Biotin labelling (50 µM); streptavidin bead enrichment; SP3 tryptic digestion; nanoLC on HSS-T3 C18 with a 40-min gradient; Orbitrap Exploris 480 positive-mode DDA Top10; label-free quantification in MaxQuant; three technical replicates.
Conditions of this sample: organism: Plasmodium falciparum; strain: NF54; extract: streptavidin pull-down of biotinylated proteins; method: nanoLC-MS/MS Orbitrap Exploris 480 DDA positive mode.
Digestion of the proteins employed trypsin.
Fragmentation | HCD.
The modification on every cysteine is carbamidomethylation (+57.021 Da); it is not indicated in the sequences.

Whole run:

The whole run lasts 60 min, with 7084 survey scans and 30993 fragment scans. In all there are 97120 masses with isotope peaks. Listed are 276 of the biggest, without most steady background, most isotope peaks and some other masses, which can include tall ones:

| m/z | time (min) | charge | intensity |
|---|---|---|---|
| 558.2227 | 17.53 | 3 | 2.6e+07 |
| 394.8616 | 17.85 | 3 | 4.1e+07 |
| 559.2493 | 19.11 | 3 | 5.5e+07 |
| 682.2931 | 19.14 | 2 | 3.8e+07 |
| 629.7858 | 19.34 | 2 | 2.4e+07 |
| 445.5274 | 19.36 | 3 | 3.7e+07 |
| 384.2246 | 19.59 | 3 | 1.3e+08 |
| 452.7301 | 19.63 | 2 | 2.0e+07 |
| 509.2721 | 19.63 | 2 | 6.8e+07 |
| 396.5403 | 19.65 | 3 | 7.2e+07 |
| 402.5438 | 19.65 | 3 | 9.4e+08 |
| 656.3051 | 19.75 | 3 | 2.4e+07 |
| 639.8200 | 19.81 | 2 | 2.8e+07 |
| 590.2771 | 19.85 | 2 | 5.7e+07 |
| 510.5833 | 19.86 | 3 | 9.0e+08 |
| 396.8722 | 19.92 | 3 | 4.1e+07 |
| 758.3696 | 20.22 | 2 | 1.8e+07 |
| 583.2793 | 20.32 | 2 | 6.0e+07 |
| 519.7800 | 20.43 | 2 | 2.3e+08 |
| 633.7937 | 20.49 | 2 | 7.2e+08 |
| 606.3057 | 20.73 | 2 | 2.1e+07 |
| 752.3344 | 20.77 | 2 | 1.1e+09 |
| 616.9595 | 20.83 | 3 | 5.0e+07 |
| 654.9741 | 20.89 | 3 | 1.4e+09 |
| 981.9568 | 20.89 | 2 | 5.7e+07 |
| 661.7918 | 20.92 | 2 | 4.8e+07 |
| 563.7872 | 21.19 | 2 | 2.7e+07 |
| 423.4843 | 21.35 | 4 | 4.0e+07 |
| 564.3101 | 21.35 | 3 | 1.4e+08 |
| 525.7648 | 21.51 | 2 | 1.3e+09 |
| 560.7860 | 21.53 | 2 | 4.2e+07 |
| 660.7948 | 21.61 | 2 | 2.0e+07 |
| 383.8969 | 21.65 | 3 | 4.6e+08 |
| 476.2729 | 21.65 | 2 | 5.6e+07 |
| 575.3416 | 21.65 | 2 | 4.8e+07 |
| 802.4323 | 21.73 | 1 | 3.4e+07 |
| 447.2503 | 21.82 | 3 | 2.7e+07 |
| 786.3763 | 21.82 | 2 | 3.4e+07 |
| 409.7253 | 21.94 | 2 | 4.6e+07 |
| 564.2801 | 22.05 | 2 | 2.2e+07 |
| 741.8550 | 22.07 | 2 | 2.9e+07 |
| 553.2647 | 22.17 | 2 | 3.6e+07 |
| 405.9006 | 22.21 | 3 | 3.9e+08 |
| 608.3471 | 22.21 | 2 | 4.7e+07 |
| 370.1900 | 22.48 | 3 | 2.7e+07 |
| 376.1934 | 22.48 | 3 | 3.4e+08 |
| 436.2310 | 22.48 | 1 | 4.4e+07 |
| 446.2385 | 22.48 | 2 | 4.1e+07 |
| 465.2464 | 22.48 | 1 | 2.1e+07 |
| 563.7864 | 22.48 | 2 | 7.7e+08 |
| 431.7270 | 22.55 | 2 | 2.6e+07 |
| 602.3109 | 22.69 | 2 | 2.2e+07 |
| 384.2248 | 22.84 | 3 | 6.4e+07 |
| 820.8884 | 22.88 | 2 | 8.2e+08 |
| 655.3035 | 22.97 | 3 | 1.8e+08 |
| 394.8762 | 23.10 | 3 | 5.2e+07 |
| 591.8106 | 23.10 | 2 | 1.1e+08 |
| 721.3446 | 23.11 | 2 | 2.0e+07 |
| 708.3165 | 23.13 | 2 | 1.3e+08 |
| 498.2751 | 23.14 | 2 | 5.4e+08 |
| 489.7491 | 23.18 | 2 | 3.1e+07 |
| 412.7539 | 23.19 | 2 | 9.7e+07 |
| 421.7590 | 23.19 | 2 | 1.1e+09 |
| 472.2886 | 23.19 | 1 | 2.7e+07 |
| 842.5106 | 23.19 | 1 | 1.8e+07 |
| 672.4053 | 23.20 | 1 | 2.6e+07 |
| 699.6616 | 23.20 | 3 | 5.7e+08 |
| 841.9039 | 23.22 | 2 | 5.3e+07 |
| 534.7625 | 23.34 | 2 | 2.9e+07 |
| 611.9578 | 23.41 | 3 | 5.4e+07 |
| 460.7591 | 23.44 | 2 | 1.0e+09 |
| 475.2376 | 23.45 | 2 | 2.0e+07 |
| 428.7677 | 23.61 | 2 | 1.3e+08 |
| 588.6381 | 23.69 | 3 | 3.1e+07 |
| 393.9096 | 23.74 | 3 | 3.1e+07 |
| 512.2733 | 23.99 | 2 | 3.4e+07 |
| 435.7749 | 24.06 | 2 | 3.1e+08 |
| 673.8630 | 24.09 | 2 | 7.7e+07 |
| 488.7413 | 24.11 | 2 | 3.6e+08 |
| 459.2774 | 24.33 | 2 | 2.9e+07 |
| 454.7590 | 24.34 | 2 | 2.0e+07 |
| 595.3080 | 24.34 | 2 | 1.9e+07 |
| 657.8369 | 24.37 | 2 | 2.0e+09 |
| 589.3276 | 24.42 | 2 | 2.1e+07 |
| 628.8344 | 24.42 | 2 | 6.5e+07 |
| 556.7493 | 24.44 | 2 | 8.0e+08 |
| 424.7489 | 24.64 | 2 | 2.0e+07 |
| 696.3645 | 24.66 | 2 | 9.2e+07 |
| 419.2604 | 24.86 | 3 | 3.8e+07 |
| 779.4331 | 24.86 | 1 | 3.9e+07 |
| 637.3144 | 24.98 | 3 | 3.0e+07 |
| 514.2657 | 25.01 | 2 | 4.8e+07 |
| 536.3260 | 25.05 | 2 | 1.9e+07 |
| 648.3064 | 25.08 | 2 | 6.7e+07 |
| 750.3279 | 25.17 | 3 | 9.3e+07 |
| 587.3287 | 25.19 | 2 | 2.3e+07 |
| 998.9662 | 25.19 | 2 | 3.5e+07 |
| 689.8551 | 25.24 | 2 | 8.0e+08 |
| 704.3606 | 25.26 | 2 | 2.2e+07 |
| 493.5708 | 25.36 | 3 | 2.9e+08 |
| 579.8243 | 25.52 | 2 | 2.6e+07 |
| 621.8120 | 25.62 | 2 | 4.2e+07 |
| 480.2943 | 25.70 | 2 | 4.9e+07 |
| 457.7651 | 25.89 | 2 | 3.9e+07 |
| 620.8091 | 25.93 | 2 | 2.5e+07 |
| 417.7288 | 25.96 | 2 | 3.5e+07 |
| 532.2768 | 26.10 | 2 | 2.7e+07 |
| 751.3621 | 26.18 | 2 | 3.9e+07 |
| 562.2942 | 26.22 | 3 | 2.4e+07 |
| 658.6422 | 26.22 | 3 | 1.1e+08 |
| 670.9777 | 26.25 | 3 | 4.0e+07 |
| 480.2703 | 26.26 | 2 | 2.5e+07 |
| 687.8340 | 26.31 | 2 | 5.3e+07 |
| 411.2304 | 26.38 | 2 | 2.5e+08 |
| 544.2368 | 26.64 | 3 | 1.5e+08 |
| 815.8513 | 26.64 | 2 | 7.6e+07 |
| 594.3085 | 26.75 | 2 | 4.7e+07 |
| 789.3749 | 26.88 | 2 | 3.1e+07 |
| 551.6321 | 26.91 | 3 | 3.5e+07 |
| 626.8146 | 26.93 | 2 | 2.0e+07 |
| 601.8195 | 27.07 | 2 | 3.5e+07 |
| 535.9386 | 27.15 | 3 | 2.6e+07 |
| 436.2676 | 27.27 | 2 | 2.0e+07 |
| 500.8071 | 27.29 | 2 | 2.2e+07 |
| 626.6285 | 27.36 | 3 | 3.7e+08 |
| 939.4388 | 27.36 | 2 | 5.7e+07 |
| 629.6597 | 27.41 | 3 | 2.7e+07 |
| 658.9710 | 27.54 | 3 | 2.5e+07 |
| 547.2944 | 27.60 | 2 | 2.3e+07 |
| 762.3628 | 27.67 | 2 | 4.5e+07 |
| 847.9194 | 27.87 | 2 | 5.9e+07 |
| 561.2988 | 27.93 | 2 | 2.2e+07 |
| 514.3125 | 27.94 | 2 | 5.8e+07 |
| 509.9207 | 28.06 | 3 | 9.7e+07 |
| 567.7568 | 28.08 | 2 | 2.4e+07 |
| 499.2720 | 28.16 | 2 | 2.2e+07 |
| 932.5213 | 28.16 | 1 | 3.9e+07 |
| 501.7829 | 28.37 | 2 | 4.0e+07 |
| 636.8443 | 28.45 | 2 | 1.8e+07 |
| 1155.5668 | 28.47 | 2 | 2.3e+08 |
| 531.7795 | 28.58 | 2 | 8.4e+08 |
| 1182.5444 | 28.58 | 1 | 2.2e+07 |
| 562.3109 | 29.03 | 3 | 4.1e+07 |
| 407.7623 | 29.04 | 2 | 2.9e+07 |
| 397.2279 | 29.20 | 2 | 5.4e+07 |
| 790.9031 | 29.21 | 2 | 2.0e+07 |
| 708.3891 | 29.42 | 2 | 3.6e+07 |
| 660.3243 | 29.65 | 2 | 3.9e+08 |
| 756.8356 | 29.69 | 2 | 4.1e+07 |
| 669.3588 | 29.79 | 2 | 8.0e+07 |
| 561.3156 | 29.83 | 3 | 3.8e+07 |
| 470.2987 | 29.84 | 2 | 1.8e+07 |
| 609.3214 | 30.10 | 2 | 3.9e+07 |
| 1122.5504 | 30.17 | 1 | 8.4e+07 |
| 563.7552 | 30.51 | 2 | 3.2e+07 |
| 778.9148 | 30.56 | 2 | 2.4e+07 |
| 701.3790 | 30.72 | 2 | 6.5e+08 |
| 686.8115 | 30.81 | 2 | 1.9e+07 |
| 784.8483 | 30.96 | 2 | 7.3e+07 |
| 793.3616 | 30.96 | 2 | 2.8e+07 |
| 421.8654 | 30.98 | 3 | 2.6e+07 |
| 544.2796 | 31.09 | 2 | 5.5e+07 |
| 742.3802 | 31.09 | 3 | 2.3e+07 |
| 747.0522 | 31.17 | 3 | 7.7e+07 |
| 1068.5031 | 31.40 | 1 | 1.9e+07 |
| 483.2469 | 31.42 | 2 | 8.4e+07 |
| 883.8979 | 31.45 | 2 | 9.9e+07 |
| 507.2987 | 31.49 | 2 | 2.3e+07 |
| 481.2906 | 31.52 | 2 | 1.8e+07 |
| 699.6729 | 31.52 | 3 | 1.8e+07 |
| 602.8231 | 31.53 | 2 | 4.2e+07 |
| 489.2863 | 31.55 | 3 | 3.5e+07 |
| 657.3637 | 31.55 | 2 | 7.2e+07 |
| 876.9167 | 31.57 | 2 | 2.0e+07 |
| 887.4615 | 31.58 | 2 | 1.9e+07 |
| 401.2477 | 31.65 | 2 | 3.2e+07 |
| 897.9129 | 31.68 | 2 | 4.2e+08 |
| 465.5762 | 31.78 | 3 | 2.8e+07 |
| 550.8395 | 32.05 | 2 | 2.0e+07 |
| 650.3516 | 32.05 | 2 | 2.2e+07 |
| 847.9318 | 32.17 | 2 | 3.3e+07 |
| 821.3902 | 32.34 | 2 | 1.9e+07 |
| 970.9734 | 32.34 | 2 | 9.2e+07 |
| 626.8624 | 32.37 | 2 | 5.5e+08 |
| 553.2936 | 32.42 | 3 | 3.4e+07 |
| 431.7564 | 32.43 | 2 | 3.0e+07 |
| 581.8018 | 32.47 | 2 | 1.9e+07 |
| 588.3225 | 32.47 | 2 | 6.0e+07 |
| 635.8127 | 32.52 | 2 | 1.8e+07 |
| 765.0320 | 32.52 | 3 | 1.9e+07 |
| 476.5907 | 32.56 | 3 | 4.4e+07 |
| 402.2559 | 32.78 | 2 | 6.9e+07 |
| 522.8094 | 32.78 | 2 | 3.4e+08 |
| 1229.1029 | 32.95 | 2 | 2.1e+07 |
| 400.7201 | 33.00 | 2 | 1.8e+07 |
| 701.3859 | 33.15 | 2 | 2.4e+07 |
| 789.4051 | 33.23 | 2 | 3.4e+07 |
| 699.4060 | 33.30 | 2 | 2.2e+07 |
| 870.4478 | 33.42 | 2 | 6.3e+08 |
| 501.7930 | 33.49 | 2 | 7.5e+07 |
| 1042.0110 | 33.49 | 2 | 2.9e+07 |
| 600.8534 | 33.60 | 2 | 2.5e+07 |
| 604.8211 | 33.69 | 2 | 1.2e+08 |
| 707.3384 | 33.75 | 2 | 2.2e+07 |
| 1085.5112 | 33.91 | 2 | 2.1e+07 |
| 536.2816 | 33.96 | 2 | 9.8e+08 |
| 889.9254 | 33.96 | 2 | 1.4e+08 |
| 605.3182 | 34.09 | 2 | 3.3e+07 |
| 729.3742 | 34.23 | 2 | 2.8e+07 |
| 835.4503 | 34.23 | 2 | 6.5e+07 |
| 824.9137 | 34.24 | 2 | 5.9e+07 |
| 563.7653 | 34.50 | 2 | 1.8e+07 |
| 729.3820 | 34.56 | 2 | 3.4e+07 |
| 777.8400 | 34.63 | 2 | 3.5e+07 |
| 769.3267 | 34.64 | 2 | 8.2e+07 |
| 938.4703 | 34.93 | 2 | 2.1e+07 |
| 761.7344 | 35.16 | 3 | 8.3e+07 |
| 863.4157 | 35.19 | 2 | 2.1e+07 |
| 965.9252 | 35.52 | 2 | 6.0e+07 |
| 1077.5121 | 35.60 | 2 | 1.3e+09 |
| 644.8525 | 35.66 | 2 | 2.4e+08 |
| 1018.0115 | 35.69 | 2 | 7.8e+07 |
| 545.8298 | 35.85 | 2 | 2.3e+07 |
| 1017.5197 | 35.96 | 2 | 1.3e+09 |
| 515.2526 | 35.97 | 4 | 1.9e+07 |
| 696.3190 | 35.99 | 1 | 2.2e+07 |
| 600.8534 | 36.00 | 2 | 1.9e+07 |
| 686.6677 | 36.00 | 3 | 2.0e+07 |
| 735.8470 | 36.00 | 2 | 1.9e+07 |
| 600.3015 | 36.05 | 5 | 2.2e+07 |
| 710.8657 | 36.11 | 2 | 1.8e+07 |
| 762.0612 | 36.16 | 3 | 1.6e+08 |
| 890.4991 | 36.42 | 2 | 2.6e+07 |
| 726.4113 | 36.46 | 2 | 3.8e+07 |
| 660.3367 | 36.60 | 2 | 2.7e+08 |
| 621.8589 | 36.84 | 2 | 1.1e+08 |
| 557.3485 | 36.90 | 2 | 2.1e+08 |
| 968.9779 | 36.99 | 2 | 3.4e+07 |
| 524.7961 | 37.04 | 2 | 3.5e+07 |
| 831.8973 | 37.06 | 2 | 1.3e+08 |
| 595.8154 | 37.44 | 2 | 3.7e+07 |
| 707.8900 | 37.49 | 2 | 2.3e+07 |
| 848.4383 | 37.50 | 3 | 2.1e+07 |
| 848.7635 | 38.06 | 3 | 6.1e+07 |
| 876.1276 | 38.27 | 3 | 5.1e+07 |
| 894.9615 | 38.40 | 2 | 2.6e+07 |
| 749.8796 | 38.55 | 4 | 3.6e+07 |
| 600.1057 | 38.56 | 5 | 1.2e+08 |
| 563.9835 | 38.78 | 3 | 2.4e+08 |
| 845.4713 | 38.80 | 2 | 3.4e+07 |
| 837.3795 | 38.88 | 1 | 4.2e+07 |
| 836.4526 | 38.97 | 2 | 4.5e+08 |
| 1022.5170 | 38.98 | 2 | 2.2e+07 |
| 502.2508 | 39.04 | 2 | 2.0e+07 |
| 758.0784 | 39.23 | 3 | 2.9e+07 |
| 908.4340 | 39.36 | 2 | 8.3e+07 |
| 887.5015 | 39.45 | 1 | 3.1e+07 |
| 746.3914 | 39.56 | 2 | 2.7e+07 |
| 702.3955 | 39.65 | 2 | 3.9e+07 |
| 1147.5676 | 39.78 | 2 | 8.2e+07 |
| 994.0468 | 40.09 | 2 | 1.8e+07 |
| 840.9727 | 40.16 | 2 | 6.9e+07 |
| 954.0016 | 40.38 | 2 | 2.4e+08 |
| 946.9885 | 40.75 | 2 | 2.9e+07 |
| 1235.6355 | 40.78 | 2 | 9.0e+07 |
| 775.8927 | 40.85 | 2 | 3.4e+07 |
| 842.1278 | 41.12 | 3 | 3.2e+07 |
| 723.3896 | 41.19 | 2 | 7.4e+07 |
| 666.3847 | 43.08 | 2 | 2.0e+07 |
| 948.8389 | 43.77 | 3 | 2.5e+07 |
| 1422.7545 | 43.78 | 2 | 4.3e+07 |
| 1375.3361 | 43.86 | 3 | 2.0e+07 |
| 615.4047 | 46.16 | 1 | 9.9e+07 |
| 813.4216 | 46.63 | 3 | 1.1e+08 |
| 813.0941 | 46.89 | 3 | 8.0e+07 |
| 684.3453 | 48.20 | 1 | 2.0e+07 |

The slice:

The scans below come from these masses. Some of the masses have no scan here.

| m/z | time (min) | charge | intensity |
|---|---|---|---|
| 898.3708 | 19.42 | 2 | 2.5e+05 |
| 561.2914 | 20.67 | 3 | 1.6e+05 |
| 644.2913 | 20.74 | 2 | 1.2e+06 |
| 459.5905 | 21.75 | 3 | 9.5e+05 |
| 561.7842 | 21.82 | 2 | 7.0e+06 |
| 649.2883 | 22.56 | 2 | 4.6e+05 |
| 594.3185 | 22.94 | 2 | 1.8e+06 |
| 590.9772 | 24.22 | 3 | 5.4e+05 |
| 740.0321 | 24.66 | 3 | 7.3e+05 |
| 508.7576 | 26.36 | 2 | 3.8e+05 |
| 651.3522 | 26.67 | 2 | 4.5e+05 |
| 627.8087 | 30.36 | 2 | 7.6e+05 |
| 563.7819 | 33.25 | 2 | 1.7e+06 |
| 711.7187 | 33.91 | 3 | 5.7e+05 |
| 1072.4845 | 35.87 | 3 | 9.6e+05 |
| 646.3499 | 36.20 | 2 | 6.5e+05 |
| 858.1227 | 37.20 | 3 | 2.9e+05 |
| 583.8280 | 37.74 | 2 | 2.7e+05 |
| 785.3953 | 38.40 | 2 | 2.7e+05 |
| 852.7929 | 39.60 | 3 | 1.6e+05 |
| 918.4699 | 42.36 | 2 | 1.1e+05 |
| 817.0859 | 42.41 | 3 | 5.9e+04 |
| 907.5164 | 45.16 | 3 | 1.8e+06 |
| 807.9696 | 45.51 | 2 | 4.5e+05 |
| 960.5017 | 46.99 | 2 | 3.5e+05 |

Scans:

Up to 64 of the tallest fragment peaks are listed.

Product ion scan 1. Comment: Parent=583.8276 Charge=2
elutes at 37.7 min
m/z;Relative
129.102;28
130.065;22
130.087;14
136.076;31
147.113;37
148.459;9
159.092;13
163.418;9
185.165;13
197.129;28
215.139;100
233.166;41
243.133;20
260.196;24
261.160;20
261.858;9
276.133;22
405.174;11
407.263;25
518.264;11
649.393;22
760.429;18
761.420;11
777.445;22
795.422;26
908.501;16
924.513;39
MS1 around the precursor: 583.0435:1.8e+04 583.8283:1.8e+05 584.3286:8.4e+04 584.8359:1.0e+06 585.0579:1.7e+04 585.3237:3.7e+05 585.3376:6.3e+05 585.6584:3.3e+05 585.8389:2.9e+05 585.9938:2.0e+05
ID: EIFQEIFLK [99%]
Peak identities: 147.11 [y1], 260.20 [y2], 407.26 [y3], 649.39 [y5], 777.45 [y6], 924.51 [y7], 243.13 [b2], 518.26 [b4], 129.10 [y1-H2O], 130.09 [y1-NH3], 760.43 [y6-NH3], 215.14 [a2], 233.17 [int. IF-CO], 261.16 [int. IF], 276.13 [int. FQ], 405.17 [int. FQE]

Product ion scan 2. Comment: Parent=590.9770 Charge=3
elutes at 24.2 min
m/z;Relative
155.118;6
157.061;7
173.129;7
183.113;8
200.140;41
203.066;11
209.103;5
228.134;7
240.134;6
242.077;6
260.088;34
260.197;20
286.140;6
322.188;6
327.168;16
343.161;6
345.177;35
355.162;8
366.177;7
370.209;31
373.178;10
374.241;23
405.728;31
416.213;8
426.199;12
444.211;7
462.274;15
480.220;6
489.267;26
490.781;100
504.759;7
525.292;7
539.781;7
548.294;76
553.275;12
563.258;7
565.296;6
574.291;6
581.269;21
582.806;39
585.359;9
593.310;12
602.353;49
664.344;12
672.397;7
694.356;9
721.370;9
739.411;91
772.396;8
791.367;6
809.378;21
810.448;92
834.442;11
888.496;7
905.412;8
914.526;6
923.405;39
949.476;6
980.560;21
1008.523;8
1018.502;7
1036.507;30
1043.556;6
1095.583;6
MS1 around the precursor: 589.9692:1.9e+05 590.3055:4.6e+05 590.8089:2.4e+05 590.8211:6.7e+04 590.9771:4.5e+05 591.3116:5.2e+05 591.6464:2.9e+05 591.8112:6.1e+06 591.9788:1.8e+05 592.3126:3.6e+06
ID: NINEEKEELSPEVIK [65%]
Peak identities: 260.20 [y2], 585.36 [y5], 672.40 [y6], 914.53 [y8], 1043.56 [y9], 772.40 [y13++], 228.13 [b2], 200.14 [a2]

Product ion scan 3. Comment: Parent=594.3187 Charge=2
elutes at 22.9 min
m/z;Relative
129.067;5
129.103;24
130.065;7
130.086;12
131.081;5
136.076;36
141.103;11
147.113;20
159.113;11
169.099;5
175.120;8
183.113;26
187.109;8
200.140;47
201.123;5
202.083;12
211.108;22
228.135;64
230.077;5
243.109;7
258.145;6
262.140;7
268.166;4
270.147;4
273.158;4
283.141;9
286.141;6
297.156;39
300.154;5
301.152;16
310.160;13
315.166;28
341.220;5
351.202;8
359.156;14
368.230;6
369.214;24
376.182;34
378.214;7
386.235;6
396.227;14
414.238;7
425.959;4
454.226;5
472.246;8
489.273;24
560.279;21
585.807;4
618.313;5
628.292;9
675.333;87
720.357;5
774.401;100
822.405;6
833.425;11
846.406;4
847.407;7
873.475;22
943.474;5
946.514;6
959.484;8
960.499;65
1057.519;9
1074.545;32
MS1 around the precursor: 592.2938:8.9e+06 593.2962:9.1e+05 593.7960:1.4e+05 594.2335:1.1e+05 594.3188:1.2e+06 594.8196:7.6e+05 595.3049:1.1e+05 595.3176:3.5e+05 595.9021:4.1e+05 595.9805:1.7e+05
ID: INSVVGEINDK [99%]
Peak identities: 147.11 [y1], 262.14 [y2], 376.18 [y3], 489.27 [y4], 618.31 [y5], 675.33 [y6], 774.40 [y7], 873.48 [y8], 960.50 [y9], 1074.55 [y10], 228.14 [b2], 315.17 [b3], 414.24 [b4], 129.10 [y1-H2O], 130.09 [y1-NH3], 359.16 [y3-NH3], 472.25 [y4-NH3], 943.47 [y9-NH3], 1057.52 [y10-NH3], 211.11 [b2-NH3], 297.16 [b3-H2O], 396.23 [b4-H2O], 200.14 [a2], 585.81 [prec-NH3++], 159.11 [int. SV-CO], 169.10 [int. SV-H2O], 187.11 [int. SV], 202.08 [int. NS], 230.08 [int. ND], 283.14 [int. NSV-H2O], 286.14 [int. VGE], 300.15 [int. GEI], 301.15 [int. NSV]

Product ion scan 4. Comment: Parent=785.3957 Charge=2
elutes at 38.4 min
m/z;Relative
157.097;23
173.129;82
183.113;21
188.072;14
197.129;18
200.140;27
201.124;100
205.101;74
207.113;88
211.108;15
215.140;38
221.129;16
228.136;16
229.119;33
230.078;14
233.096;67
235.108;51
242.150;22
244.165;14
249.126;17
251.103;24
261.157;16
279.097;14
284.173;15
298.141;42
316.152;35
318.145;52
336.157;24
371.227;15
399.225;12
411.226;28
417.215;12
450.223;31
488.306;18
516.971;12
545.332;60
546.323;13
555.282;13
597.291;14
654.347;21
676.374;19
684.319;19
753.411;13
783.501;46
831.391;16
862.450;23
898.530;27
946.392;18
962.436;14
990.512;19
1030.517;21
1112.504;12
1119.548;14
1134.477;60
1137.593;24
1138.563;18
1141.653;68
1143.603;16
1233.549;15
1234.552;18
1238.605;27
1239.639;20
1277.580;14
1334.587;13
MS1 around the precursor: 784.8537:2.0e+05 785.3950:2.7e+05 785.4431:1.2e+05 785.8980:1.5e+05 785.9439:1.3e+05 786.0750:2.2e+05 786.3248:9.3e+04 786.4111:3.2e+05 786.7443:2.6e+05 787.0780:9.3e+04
ID: TMVTFQWMPSTIK [99%]
Peak identities: 545.33 [y5], 676.37 [y6], 862.45 [y7], 990.51 [y8], 1137.59 [y9], 233.10 [b2], 205.10 [a2]
Likely also present: DLSIGSVDPVVVELK [z=2] - 229.12 [b2], 316.15 [b3], 488.31 [y4], 783.50 [y7], 898.53 [y8], 1141.65 [y11]

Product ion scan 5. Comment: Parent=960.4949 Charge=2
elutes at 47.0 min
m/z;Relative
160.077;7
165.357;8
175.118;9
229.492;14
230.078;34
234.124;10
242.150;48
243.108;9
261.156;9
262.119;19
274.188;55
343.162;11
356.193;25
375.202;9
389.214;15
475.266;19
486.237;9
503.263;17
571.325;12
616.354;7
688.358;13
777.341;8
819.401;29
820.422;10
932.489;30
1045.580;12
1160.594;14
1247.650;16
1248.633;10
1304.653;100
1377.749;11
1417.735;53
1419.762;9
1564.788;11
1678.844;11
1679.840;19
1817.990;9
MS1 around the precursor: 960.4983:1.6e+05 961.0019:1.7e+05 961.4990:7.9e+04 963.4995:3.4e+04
ID: LQNFIGSDIIMALDDVR [90%]
Peak identities: 175.12 [y1], 274.19 [y2], 389.21 [y3], 688.36 [y6], 819.40 [y7], 932.49 [y8], 1045.58 [y9], 1160.59 [y10], 1247.65 [y11], 1304.65 [y12], 1417.74 [y13], 1564.79 [y14], 1678.84 [y15], 242.15 [b2], 356.19 [b3], 503.26 [b4], 616.35 [b5], 486.24 [b4-NH3], 475.27 [a4], 234.12 [int. NF-CO], 243.11 [int. QN], 262.12 [int. NF], 375.20 [int. NFI], 1679.84 [y15 iso1]

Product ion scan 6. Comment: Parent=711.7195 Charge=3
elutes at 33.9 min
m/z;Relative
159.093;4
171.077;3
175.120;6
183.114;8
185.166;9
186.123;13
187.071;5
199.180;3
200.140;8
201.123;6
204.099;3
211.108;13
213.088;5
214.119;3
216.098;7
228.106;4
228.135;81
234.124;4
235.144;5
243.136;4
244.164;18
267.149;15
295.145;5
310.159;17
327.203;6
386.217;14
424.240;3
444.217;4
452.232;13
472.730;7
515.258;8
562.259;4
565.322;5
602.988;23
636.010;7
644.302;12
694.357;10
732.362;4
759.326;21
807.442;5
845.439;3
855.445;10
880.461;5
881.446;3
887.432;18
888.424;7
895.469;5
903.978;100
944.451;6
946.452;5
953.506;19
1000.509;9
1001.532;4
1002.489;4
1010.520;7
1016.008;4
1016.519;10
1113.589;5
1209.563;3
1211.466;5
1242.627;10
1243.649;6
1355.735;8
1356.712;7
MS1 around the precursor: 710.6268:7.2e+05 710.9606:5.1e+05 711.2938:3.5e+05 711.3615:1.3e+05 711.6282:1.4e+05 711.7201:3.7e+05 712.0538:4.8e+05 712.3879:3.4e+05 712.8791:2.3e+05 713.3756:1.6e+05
ID: INVPK[Biotin]IEIIKDEEPNR [90%]
Peak identities: 175.12 [y1], 386.22 [y3], 515.26 [y4], 644.30 [y5], 759.33 [y6], 887.43 [y7], 444.22 [y7++], 1000.51 [y8], 1113.59 [y9], 1242.63 [y10], 1355.74 [y11], 855.45 [y12++], 903.98 [y13++], 602.99 [y13+++], 953.51 [y14++], 636.01 [y14+++], 1010.52 [y15++], 228.14 [b2], 327.20 [b3], 895.47 [y13-NH3++], 1001.53 [y15-H2O++], 211.11 [b2-NH3], 200.14 [a2], 186.12 [int. NV-CO], 214.12 [int. NV], 243.14 [int. IE], 424.24 [int. PK[Biotin]-CO], 452.23 [int. PK[Biotin]], 565.32 [int. PK[Biotin]I], 694.36 [int. PK[Biotin]IE], 807.44 [int. PK[Biotin]IEI]

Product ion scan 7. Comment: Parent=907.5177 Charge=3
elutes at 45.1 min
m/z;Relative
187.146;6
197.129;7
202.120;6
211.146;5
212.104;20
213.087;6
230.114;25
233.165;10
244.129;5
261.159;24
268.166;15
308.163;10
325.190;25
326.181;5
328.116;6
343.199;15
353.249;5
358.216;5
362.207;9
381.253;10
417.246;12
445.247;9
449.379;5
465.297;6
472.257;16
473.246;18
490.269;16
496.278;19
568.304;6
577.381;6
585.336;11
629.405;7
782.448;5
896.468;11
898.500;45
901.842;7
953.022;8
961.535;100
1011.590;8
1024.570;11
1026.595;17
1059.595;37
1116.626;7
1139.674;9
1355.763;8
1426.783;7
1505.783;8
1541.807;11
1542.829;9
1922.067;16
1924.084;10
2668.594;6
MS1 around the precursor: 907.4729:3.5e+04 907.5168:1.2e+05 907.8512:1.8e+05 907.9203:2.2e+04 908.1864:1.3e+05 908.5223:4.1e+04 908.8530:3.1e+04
ID: QTIFLPVPGLIDASELKPGDLVGVNK [99%]
Peak identities: 261.16 [y2], 417.25 [y4], 629.41 [y6], 898.50 [y9], 1026.60 [y10], 1139.67 [y11], 1355.76 [y13], 1426.78 [y14], 1541.81 [y15], 1922.07 [y19], 961.54 [y19++], 1059.60 [y21++], 230.11 [b2], 343.20 [b3], 490.27 [b4], 244.13 [y2-NH3], 953.02 [y19-NH3++], 212.10 [b2-H2O], 213.09 [b2-NH3], 325.19 [b3-H2O], 472.26 [b4-H2O], 473.25 [b4-NH3], 585.34 [b5-H2O], 782.45 [b7-NH3], 202.12 [a2], 901.84 [prec-NH3+++], 197.13 [int. PV], 211.15 [int. LP], 268.17 [int. PGL], 358.22 [int. FLP], 362.21 [int. TIF], 381.25 [int. PGLI], 496.28 [int. PGLID]

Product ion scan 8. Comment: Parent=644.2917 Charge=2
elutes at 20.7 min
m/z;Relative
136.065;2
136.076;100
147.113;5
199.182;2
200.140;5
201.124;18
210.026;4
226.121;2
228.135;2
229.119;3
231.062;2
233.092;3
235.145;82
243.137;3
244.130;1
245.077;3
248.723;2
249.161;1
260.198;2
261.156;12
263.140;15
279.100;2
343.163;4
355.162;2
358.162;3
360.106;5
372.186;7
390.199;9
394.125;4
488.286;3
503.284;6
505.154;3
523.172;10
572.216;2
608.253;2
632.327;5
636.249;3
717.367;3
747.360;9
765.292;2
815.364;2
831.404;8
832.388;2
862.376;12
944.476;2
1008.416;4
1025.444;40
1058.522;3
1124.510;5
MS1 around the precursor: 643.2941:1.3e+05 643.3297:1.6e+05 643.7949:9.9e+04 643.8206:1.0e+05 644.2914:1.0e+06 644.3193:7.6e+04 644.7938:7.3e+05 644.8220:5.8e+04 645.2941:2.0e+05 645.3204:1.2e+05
ID: YVYDDEIENK [99%]
Peak identities: 147.11 [y1], 261.16 [y2], 390.20 [y3], 503.28 [y4], 632.33 [y5], 747.36 [y6], 862.38 [y7], 1025.44 [y8], 1124.51 [y9], 263.14 [b2], 244.13 [y2-NH3], 372.19 [y3-H2O], 1008.42 [y8-NH3], 235.15 [a2], 231.06 [int. DD], 243.14 [int. EI], 245.08 [int. DE], 279.10 [int. YD], 358.16 [int. DEI], 360.11 [int. DDE], 394.13 [int. YDD], 523.17 [int. YDDE], 136.08 [imm(Y)]

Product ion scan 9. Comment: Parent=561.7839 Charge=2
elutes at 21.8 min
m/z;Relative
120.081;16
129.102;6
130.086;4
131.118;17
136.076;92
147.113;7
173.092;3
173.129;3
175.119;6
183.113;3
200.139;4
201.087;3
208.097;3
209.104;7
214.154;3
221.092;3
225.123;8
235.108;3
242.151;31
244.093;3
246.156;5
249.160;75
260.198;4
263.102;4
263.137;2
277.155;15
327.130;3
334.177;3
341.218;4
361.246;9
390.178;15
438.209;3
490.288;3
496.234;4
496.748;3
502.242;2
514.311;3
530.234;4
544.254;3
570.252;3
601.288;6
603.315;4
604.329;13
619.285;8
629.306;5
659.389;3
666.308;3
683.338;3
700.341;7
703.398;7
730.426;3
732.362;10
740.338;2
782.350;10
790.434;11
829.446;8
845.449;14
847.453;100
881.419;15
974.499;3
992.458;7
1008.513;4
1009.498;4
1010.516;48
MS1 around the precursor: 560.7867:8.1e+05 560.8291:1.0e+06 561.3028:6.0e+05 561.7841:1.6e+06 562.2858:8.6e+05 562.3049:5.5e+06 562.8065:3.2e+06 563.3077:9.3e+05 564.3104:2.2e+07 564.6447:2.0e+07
ID: IQVYTQHAY [98%]
Peak identities: 390.18 [y3], 619.29 [y5], 782.35 [y6], 881.42 [y7], 242.15 [b2], 341.22 [b3], 235.11 [y2-H2O], 992.46 [y8-NH3], 496.23 [y8-H2O++], 225.12 [b2-NH3], 214.15 [a2], 438.21 [int. TQHA], 530.23 [int. YTQH], 136.08 [imm(Y)]

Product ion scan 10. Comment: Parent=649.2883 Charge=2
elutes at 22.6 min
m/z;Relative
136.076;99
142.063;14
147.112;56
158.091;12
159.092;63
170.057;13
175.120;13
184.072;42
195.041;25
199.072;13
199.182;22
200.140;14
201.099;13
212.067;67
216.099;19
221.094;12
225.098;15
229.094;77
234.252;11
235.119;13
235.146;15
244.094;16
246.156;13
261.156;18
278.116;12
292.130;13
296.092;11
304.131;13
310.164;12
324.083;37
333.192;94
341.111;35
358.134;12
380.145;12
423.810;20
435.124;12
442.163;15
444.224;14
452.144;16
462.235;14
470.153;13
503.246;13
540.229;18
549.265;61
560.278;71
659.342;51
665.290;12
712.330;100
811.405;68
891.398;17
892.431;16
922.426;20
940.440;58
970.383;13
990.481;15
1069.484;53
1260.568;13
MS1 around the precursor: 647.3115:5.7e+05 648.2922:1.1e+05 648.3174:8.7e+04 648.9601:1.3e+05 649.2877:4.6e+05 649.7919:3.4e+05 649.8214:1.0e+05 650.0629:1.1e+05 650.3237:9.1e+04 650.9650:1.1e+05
ID: NNEEVYSEWK [99%]
Peak identities: 147.11 [y1], 333.19 [y2], 462.24 [y3], 549.27 [y4], 712.33 [y5], 811.41 [y6], 940.44 [y7], 1069.48 [y8], 229.09 [b2], 358.13 [b3], 444.22 [y3-H2O], 922.43 [y7-H2O], 212.07 [b2-NH3], 341.11 [b3-NH3], 470.15 [b4-NH3], 201.10 [a2], 216.10 [int. NE-CO], 244.09 [int. NE], 380.15 [int. YSE], 136.08 [imm(Y)], 159.09 [imm(W)]

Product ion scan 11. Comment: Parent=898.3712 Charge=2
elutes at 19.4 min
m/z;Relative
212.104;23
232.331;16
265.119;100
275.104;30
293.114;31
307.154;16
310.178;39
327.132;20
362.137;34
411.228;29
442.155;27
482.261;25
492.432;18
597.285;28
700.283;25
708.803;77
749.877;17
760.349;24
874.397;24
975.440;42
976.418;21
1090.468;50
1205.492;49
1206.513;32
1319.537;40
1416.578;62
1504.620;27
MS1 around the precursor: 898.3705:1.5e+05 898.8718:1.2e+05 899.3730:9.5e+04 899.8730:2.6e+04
ID: EYSPNDDTNYDATYK [99%]
Peak identities: 310.18 [y2], 411.23 [y3], 482.26 [y4], 597.29 [y5], 760.35 [y6], 874.40 [y7], 975.44 [y8], 1090.47 [y9], 1205.49 [y10], 1319.54 [y11], 1416.58 [y12], 708.80 [y12++], 293.11 [b2], 700.28 [y12-NH3++], 275.10 [b2-H2O], 362.14 [b3-H2O], 265.12 [a2], 212.10 [int. PN], 327.13 [int. PND], 442.16 [int. PNDD]

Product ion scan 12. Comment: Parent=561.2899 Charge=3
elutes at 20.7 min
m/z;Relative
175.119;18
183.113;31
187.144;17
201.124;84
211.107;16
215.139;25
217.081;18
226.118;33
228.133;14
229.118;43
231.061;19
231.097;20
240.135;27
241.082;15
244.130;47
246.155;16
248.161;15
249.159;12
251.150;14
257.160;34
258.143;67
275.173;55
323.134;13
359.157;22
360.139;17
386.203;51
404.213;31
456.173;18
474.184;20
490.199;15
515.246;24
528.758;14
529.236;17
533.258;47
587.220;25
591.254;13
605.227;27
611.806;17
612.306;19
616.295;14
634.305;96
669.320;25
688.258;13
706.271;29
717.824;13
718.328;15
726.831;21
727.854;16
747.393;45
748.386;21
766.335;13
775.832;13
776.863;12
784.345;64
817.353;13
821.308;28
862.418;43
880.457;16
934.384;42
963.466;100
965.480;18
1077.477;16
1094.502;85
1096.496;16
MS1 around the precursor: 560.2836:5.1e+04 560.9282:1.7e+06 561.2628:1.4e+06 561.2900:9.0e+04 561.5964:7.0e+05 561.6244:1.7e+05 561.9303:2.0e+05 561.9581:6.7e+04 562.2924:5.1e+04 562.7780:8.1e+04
ID: LNDIGLHNNQDISTK [60%]
Peak identities: 248.16 [y2], 528.76 [y9++], 727.85 [y13++], 228.13 [b2], 211.11 [b2-NH3]
Likely also present: IDDDKMTDLTEEQK [z=3] - 229.12 [b2], 275.17 [y2], 404.21 [y3], 533.26 [y4], 634.31 [y5], 747.39 [y6], 862.42 [y7], 934.38 [b8], 963.47 [y8], 1094.50 [y9]

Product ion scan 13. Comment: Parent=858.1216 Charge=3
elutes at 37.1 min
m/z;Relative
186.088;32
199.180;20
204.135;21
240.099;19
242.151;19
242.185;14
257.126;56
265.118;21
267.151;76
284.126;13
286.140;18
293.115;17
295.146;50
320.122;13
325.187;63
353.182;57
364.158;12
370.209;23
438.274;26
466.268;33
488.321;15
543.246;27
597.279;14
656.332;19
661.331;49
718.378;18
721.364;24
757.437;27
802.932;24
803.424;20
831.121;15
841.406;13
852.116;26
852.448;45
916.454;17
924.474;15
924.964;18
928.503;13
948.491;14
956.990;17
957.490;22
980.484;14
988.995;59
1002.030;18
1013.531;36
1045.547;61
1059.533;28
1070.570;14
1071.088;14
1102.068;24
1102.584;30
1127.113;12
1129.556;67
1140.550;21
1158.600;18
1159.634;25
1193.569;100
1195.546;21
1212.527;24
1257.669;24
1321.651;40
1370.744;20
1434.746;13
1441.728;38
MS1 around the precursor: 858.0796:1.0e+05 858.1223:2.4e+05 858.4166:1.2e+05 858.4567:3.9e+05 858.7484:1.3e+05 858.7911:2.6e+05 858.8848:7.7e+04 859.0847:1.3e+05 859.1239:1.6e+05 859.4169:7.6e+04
ID: QGALLLEQDGIIKPW[Dioxidation]M[Oxidation]GGEISLR [80%]
Peak identities: 488.32 [y4], 1193.57 [y10], 597.28 [y10++], 1321.65 [y11], 661.33 [y11++], 1434.75 [y12], 802.93 [y14++], 924.47 [y16++], 989.00 [y17++], 1045.55 [y18++], 1102.07 [y19++], 186.09 [b2], 257.13 [b3], 370.21 [b4], 1257.67 [y11-CH4SO], 1370.74 [y12-CH4SO], 956.99 [y17-CH4SO++], 980.48 [y17-NH3++], 1013.53 [y18-CH4SO++], 240.10 [b3-NH3], 353.18 [b4-NH3], 466.27 [b5-NH3], 852.12 [prec-H2O+++], 852.45 [prec-NH3+++], 242.15 [int. GAL], 286.14 [int. DGI], 957.49 [y17-CH4SO++ iso1]

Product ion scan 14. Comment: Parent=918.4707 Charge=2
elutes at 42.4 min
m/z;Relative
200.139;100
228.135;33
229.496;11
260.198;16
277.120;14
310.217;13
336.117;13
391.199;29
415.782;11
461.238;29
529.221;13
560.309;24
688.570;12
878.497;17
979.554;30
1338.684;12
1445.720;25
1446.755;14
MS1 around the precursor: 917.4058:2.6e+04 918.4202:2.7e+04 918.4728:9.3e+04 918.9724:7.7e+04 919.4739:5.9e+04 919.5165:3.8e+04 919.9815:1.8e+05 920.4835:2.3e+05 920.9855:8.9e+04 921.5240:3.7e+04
ID: no confident match

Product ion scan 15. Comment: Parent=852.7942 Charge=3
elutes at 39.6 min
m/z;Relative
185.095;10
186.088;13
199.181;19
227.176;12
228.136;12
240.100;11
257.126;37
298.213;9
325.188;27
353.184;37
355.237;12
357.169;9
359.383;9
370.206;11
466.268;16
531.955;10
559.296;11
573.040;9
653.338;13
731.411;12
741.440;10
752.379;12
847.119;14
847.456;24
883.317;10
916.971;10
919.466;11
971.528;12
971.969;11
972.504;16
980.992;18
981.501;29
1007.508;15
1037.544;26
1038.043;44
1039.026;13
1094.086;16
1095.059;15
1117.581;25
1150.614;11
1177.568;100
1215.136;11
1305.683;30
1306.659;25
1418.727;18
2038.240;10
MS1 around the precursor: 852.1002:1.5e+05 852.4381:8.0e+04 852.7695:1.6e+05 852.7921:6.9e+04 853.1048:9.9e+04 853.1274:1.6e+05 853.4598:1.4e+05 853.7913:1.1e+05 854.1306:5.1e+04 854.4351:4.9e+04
ID: QGALLLEQDGIIKPW[Oxidation]M[Oxidation]GGEISLR [35%]
Peak identities: 731.41 [y7], 1177.57 [y10], 1305.68 [y11], 653.34 [y11++], 1418.73 [y12], 980.99 [y17++], 1037.54 [y18++], 1094.09 [y19++], 1150.61 [y20++], 186.09 [b2], 257.13 [b3], 370.21 [b4], 971.97 [y17-H2O++], 240.10 [b3-NH3], 353.18 [b4-NH3], 466.27 [b5-NH3], 1007.51 [b10-H2O], 847.12 [prec-NH3+++], 199.18 [int. LL-CO], 227.18 [int. LL], 298.21 [int. ALL], 355.24 [int. GALL], 847.46 [prec-NH3+++ iso1], 981.50 [y17++ iso1], 1038.04 [y18++ iso1]

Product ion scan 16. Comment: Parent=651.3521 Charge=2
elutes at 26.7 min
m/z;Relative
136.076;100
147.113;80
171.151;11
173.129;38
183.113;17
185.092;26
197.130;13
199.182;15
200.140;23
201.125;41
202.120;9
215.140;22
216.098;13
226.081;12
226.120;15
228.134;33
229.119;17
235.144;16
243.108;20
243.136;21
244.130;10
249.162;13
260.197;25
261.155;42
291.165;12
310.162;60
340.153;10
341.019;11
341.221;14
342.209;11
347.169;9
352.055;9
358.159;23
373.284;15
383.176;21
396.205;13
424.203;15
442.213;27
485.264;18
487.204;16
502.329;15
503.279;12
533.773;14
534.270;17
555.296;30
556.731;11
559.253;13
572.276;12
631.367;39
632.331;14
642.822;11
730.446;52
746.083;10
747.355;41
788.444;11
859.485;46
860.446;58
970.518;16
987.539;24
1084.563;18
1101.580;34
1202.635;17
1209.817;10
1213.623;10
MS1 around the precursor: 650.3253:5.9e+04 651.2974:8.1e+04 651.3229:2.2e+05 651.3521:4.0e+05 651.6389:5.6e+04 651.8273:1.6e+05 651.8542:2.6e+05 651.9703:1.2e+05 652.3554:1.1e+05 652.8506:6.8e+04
ID: VTNQEVEEIIK [99%]
Peak identities: 147.11 [y1], 260.20 [y2], 373.28 [y3], 502.33 [y4], 631.37 [y5], 730.45 [y6], 859.49 [y7], 987.54 [y8], 1101.58 [y9], 1202.64 [y10], 201.13 [b2], 572.28 [b5], 970.52 [y8-NH3], 485.26 [y8-H2O++], 1084.56 [y9-NH3], 183.11 [b2-H2O], 173.13 [a2], 487.20 [int. EVEE]

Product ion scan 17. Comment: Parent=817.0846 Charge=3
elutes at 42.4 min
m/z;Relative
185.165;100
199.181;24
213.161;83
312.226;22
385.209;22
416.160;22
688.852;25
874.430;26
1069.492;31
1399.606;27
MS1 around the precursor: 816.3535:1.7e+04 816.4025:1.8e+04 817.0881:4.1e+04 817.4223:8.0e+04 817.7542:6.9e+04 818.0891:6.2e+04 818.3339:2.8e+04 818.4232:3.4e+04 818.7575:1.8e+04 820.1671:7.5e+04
ID: VLVLDGVIQLTEKDEFAYHEM [60%]
Peak identities: 416.16 [y3], 1399.61 [y11], 1069.49 [y18++], 213.16 [b2], 312.23 [b3], 185.17 [a2], 385.21 [int. VLDG]

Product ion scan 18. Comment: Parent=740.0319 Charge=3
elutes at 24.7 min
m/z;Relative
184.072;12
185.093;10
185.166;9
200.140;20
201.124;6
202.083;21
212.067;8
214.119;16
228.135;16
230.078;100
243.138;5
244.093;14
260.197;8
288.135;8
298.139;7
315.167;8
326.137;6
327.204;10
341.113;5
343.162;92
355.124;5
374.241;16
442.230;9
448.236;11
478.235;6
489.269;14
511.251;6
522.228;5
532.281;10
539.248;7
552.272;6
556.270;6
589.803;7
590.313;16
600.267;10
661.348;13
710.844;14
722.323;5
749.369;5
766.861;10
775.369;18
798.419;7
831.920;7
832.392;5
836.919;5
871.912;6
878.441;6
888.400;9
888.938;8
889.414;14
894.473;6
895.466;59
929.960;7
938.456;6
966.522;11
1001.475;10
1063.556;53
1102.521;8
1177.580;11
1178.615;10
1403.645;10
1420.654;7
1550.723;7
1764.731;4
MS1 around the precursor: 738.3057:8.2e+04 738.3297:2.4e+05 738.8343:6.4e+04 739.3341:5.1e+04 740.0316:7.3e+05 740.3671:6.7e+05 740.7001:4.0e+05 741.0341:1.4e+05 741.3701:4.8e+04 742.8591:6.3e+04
ID: NDIVNIENENPAPHATN[Deamidated]NIK [95%]
Peak identities: 260.20 [y2], 374.24 [y3], 489.27 [y4], 590.31 [y5], 661.35 [y6], 798.42 [y7], 895.47 [y8], 448.24 [y8++], 1063.56 [y10], 532.28 [y10++], 1177.58 [y11], 710.84 [y13++], 775.37 [y14++], 831.92 [y15++], 888.94 [y16++], 938.46 [y17++], 230.08 [b2], 343.16 [b3], 442.23 [b4], 556.27 [b5], 1420.65 [b13], 878.44 [y8-NH3], 766.86 [y14-NH3++], 929.96 [y17-NH3++], 212.07 [b2-H2O], 326.14 [b3-NH3], 539.25 [b5-NH3], 1403.65 [b13-NH3], 202.08 [a2], 315.17 [a3], 200.14 [int. NI-CO], 214.12 [int. VN], 228.14 [int. NI], 244.09 [int. EN], 327.20 [int. IVN], 522.23 [int. PHATN[Deamidated]]

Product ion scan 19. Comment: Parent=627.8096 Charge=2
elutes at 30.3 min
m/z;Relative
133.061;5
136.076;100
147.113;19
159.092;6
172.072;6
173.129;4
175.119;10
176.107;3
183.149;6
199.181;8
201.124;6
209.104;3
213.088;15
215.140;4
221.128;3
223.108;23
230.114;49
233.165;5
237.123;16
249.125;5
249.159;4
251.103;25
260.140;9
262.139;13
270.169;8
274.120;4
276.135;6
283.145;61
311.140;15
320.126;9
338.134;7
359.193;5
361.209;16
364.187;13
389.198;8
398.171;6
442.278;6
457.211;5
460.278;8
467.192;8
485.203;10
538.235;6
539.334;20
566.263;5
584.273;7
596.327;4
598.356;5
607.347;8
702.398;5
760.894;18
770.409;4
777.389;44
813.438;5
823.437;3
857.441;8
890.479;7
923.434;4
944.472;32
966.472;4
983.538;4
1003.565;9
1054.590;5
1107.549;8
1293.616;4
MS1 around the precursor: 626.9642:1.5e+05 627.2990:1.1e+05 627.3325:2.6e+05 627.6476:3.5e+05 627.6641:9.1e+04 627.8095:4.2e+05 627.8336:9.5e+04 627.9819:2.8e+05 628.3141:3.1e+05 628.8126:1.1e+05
ID: FYSSYFVVDK [99%]
Peak identities: 147.11 [y1], 262.14 [y2], 361.21 [y3], 460.28 [y4], 607.35 [y5], 770.41 [y6], 857.44 [y7], 944.47 [y8], 1107.55 [y9], 311.14 [b2], 398.17 [b3], 485.20 [b4], 467.19 [b4-H2O], 283.15 [a2], 457.21 [a4], 223.11 [int. YS-CO], 251.10 [int. YS], 320.13 [int. YSS-H2O], 338.13 [int. YSS], 136.08 [imm(Y)]

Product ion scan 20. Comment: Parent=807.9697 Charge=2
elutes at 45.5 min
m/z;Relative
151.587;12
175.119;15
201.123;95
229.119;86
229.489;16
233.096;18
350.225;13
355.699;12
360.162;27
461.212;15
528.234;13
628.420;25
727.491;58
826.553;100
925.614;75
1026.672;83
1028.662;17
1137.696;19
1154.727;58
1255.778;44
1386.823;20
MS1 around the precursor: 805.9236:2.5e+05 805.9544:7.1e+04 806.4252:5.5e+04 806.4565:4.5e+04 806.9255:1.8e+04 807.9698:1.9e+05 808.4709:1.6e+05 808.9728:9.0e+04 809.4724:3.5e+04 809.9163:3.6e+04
ID: DIMTQTVVVNLILR [99%]
Peak identities: 175.12 [y1], 628.42 [y5], 727.49 [y6], 826.55 [y7], 925.61 [y8], 1026.67 [y9], 1154.73 [y10], 1255.78 [y11], 1386.82 [y12], 229.12 [b2], 360.16 [b3], 461.21 [b4], 1137.70 [y10-NH3], 201.12 [a2], 233.10 [int. MT]

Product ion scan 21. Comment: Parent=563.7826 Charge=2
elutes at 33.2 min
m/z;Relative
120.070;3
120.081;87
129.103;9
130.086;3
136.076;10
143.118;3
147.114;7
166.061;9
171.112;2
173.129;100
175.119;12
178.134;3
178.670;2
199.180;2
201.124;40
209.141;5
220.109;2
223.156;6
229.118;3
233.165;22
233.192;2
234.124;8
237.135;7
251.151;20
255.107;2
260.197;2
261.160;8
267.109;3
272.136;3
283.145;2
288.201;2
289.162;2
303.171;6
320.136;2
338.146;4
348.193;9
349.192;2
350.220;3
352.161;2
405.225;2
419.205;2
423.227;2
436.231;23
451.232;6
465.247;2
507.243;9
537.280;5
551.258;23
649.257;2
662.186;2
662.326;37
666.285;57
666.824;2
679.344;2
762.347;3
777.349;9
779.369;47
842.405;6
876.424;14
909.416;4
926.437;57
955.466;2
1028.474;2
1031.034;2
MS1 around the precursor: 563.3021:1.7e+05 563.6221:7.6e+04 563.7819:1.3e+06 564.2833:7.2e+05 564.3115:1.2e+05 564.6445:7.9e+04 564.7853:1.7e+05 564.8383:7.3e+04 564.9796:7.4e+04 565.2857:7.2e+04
ID: SLFLDDFNR [99%]
Peak identities: 175.12 [y1], 289.16 [y2], 436.23 [y3], 551.26 [y4], 666.29 [y5], 779.37 [y6], 926.44 [y7], 201.12 [b2], 348.19 [b3], 272.14 [y2-NH3], 419.21 [y3-NH3], 649.26 [y5-NH3], 762.35 [y6-NH3], 909.42 [y7-NH3], 173.13 [a2], 229.12 [int. LD], 233.17 [int. LF-CO], 261.16 [int. LF], 120.08 [imm(F)]
Likely also present: LHVDPENFR [z=2] - 251.15 [b2], 350.22 [b3], 465.25 [b4], 662.33 [y5], 777.35 [y6], 876.42 [y7]

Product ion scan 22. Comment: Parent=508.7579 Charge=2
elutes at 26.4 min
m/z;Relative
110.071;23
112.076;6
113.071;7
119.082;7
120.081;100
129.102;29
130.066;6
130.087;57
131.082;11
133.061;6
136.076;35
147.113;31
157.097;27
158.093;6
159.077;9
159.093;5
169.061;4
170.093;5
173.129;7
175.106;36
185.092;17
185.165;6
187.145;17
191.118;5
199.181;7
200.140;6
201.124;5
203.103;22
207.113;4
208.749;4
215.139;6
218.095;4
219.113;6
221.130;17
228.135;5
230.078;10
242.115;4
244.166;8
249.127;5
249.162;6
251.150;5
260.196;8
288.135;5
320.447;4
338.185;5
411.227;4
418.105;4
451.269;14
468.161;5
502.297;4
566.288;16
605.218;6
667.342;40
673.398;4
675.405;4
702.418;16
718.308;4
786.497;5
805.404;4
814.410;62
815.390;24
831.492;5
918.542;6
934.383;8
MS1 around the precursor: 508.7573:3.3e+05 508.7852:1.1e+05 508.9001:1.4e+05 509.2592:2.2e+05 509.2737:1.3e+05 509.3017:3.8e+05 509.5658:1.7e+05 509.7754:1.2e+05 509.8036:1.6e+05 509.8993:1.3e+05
ID: TTFTDLYR [99%]
Peak identities: 338.19 [y2], 451.27 [y3], 566.29 [y4], 667.34 [y5], 814.41 [y6], 203.10 [b2], 158.09 [y1-NH3], 185.09 [b2-H2O], 175.11 [a2], 120.08 [imm(F)], 136.08 [imm(Y)]

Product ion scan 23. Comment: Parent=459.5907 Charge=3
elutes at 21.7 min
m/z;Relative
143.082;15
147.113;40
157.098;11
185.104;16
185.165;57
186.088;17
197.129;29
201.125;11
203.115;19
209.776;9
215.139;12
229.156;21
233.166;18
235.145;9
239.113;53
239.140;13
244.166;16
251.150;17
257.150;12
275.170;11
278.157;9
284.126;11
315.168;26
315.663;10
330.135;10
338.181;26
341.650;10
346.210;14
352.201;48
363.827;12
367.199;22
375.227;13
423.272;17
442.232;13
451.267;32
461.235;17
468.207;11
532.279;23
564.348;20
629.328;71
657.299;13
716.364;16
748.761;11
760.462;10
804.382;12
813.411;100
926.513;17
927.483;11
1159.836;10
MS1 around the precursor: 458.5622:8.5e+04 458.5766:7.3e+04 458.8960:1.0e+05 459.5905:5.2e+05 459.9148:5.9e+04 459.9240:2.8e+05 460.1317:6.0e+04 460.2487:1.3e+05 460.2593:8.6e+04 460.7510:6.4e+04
ID: IVTHLPSPADAQK [98%]
Peak identities: 147.11 [y1], 275.17 [y2], 346.21 [y3], 461.24 [y4], 532.28 [y5], 629.33 [y6], 315.17 [y6++], 716.36 [y7], 813.41 [y8], 451.27 [b4], 564.35 [b5], 185.17 [a2], 423.27 [a4], 201.13 [int. VT], 239.11 [int. TH], 251.15 [int. HL], 284.13 [int. PAD], 338.18 [int. VTH], 352.20 [int. THL], 468.21 [int. PSPAD]

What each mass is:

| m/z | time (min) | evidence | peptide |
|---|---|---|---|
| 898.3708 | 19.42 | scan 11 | EYSPNDDTNYDATYK |
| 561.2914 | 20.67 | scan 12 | LNDIGLHNNQDISTK (uncertain) |
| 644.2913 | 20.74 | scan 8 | YVYDDEIENK |
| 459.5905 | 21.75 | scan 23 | IVTHLPSPADAQK |
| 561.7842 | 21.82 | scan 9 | IQVYTQHAY |
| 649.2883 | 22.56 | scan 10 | NNEEVYSEWK |
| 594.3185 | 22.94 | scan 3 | INSVVGEINDK |
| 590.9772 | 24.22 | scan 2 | NINEEKEELSPEVIK (uncertain) |
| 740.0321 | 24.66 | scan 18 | NDIVNIENENPAPHATN[Deamidated]NIK |
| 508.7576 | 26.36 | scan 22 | TTFTDLYR |
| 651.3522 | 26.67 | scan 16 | VTNQEVEEIIK |
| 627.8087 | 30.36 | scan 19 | FYSSYFVVDK |
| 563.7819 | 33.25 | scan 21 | SLFLDDFNR |
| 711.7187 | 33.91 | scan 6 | INVPK[Biotin]IEIIKDEEPNR |
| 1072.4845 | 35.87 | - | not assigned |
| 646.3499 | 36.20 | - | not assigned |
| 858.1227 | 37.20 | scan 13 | QGALLLEQDGIIKPW[Dioxidation]M[Oxidation]GGEISLR (uncertain) |
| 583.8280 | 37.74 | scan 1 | EIFQEIFLK |
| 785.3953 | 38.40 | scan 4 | TMVTFQWMPSTIK |
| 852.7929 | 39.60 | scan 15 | QGALLLEQDGIIKPW[Oxidation]M[Oxidation]GGEISLR (only a guess) |
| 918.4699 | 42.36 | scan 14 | not assigned |
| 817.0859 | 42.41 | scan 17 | VLVLDGVIQLTEKDEFAYHEM (uncertain) |
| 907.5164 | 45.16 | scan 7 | QTIFLPVPGLIDASELKPGDLVGVNK |
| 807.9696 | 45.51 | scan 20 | DIMTQTVVVNLILR |
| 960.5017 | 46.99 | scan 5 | LQNFIGSDIIMALDDVR |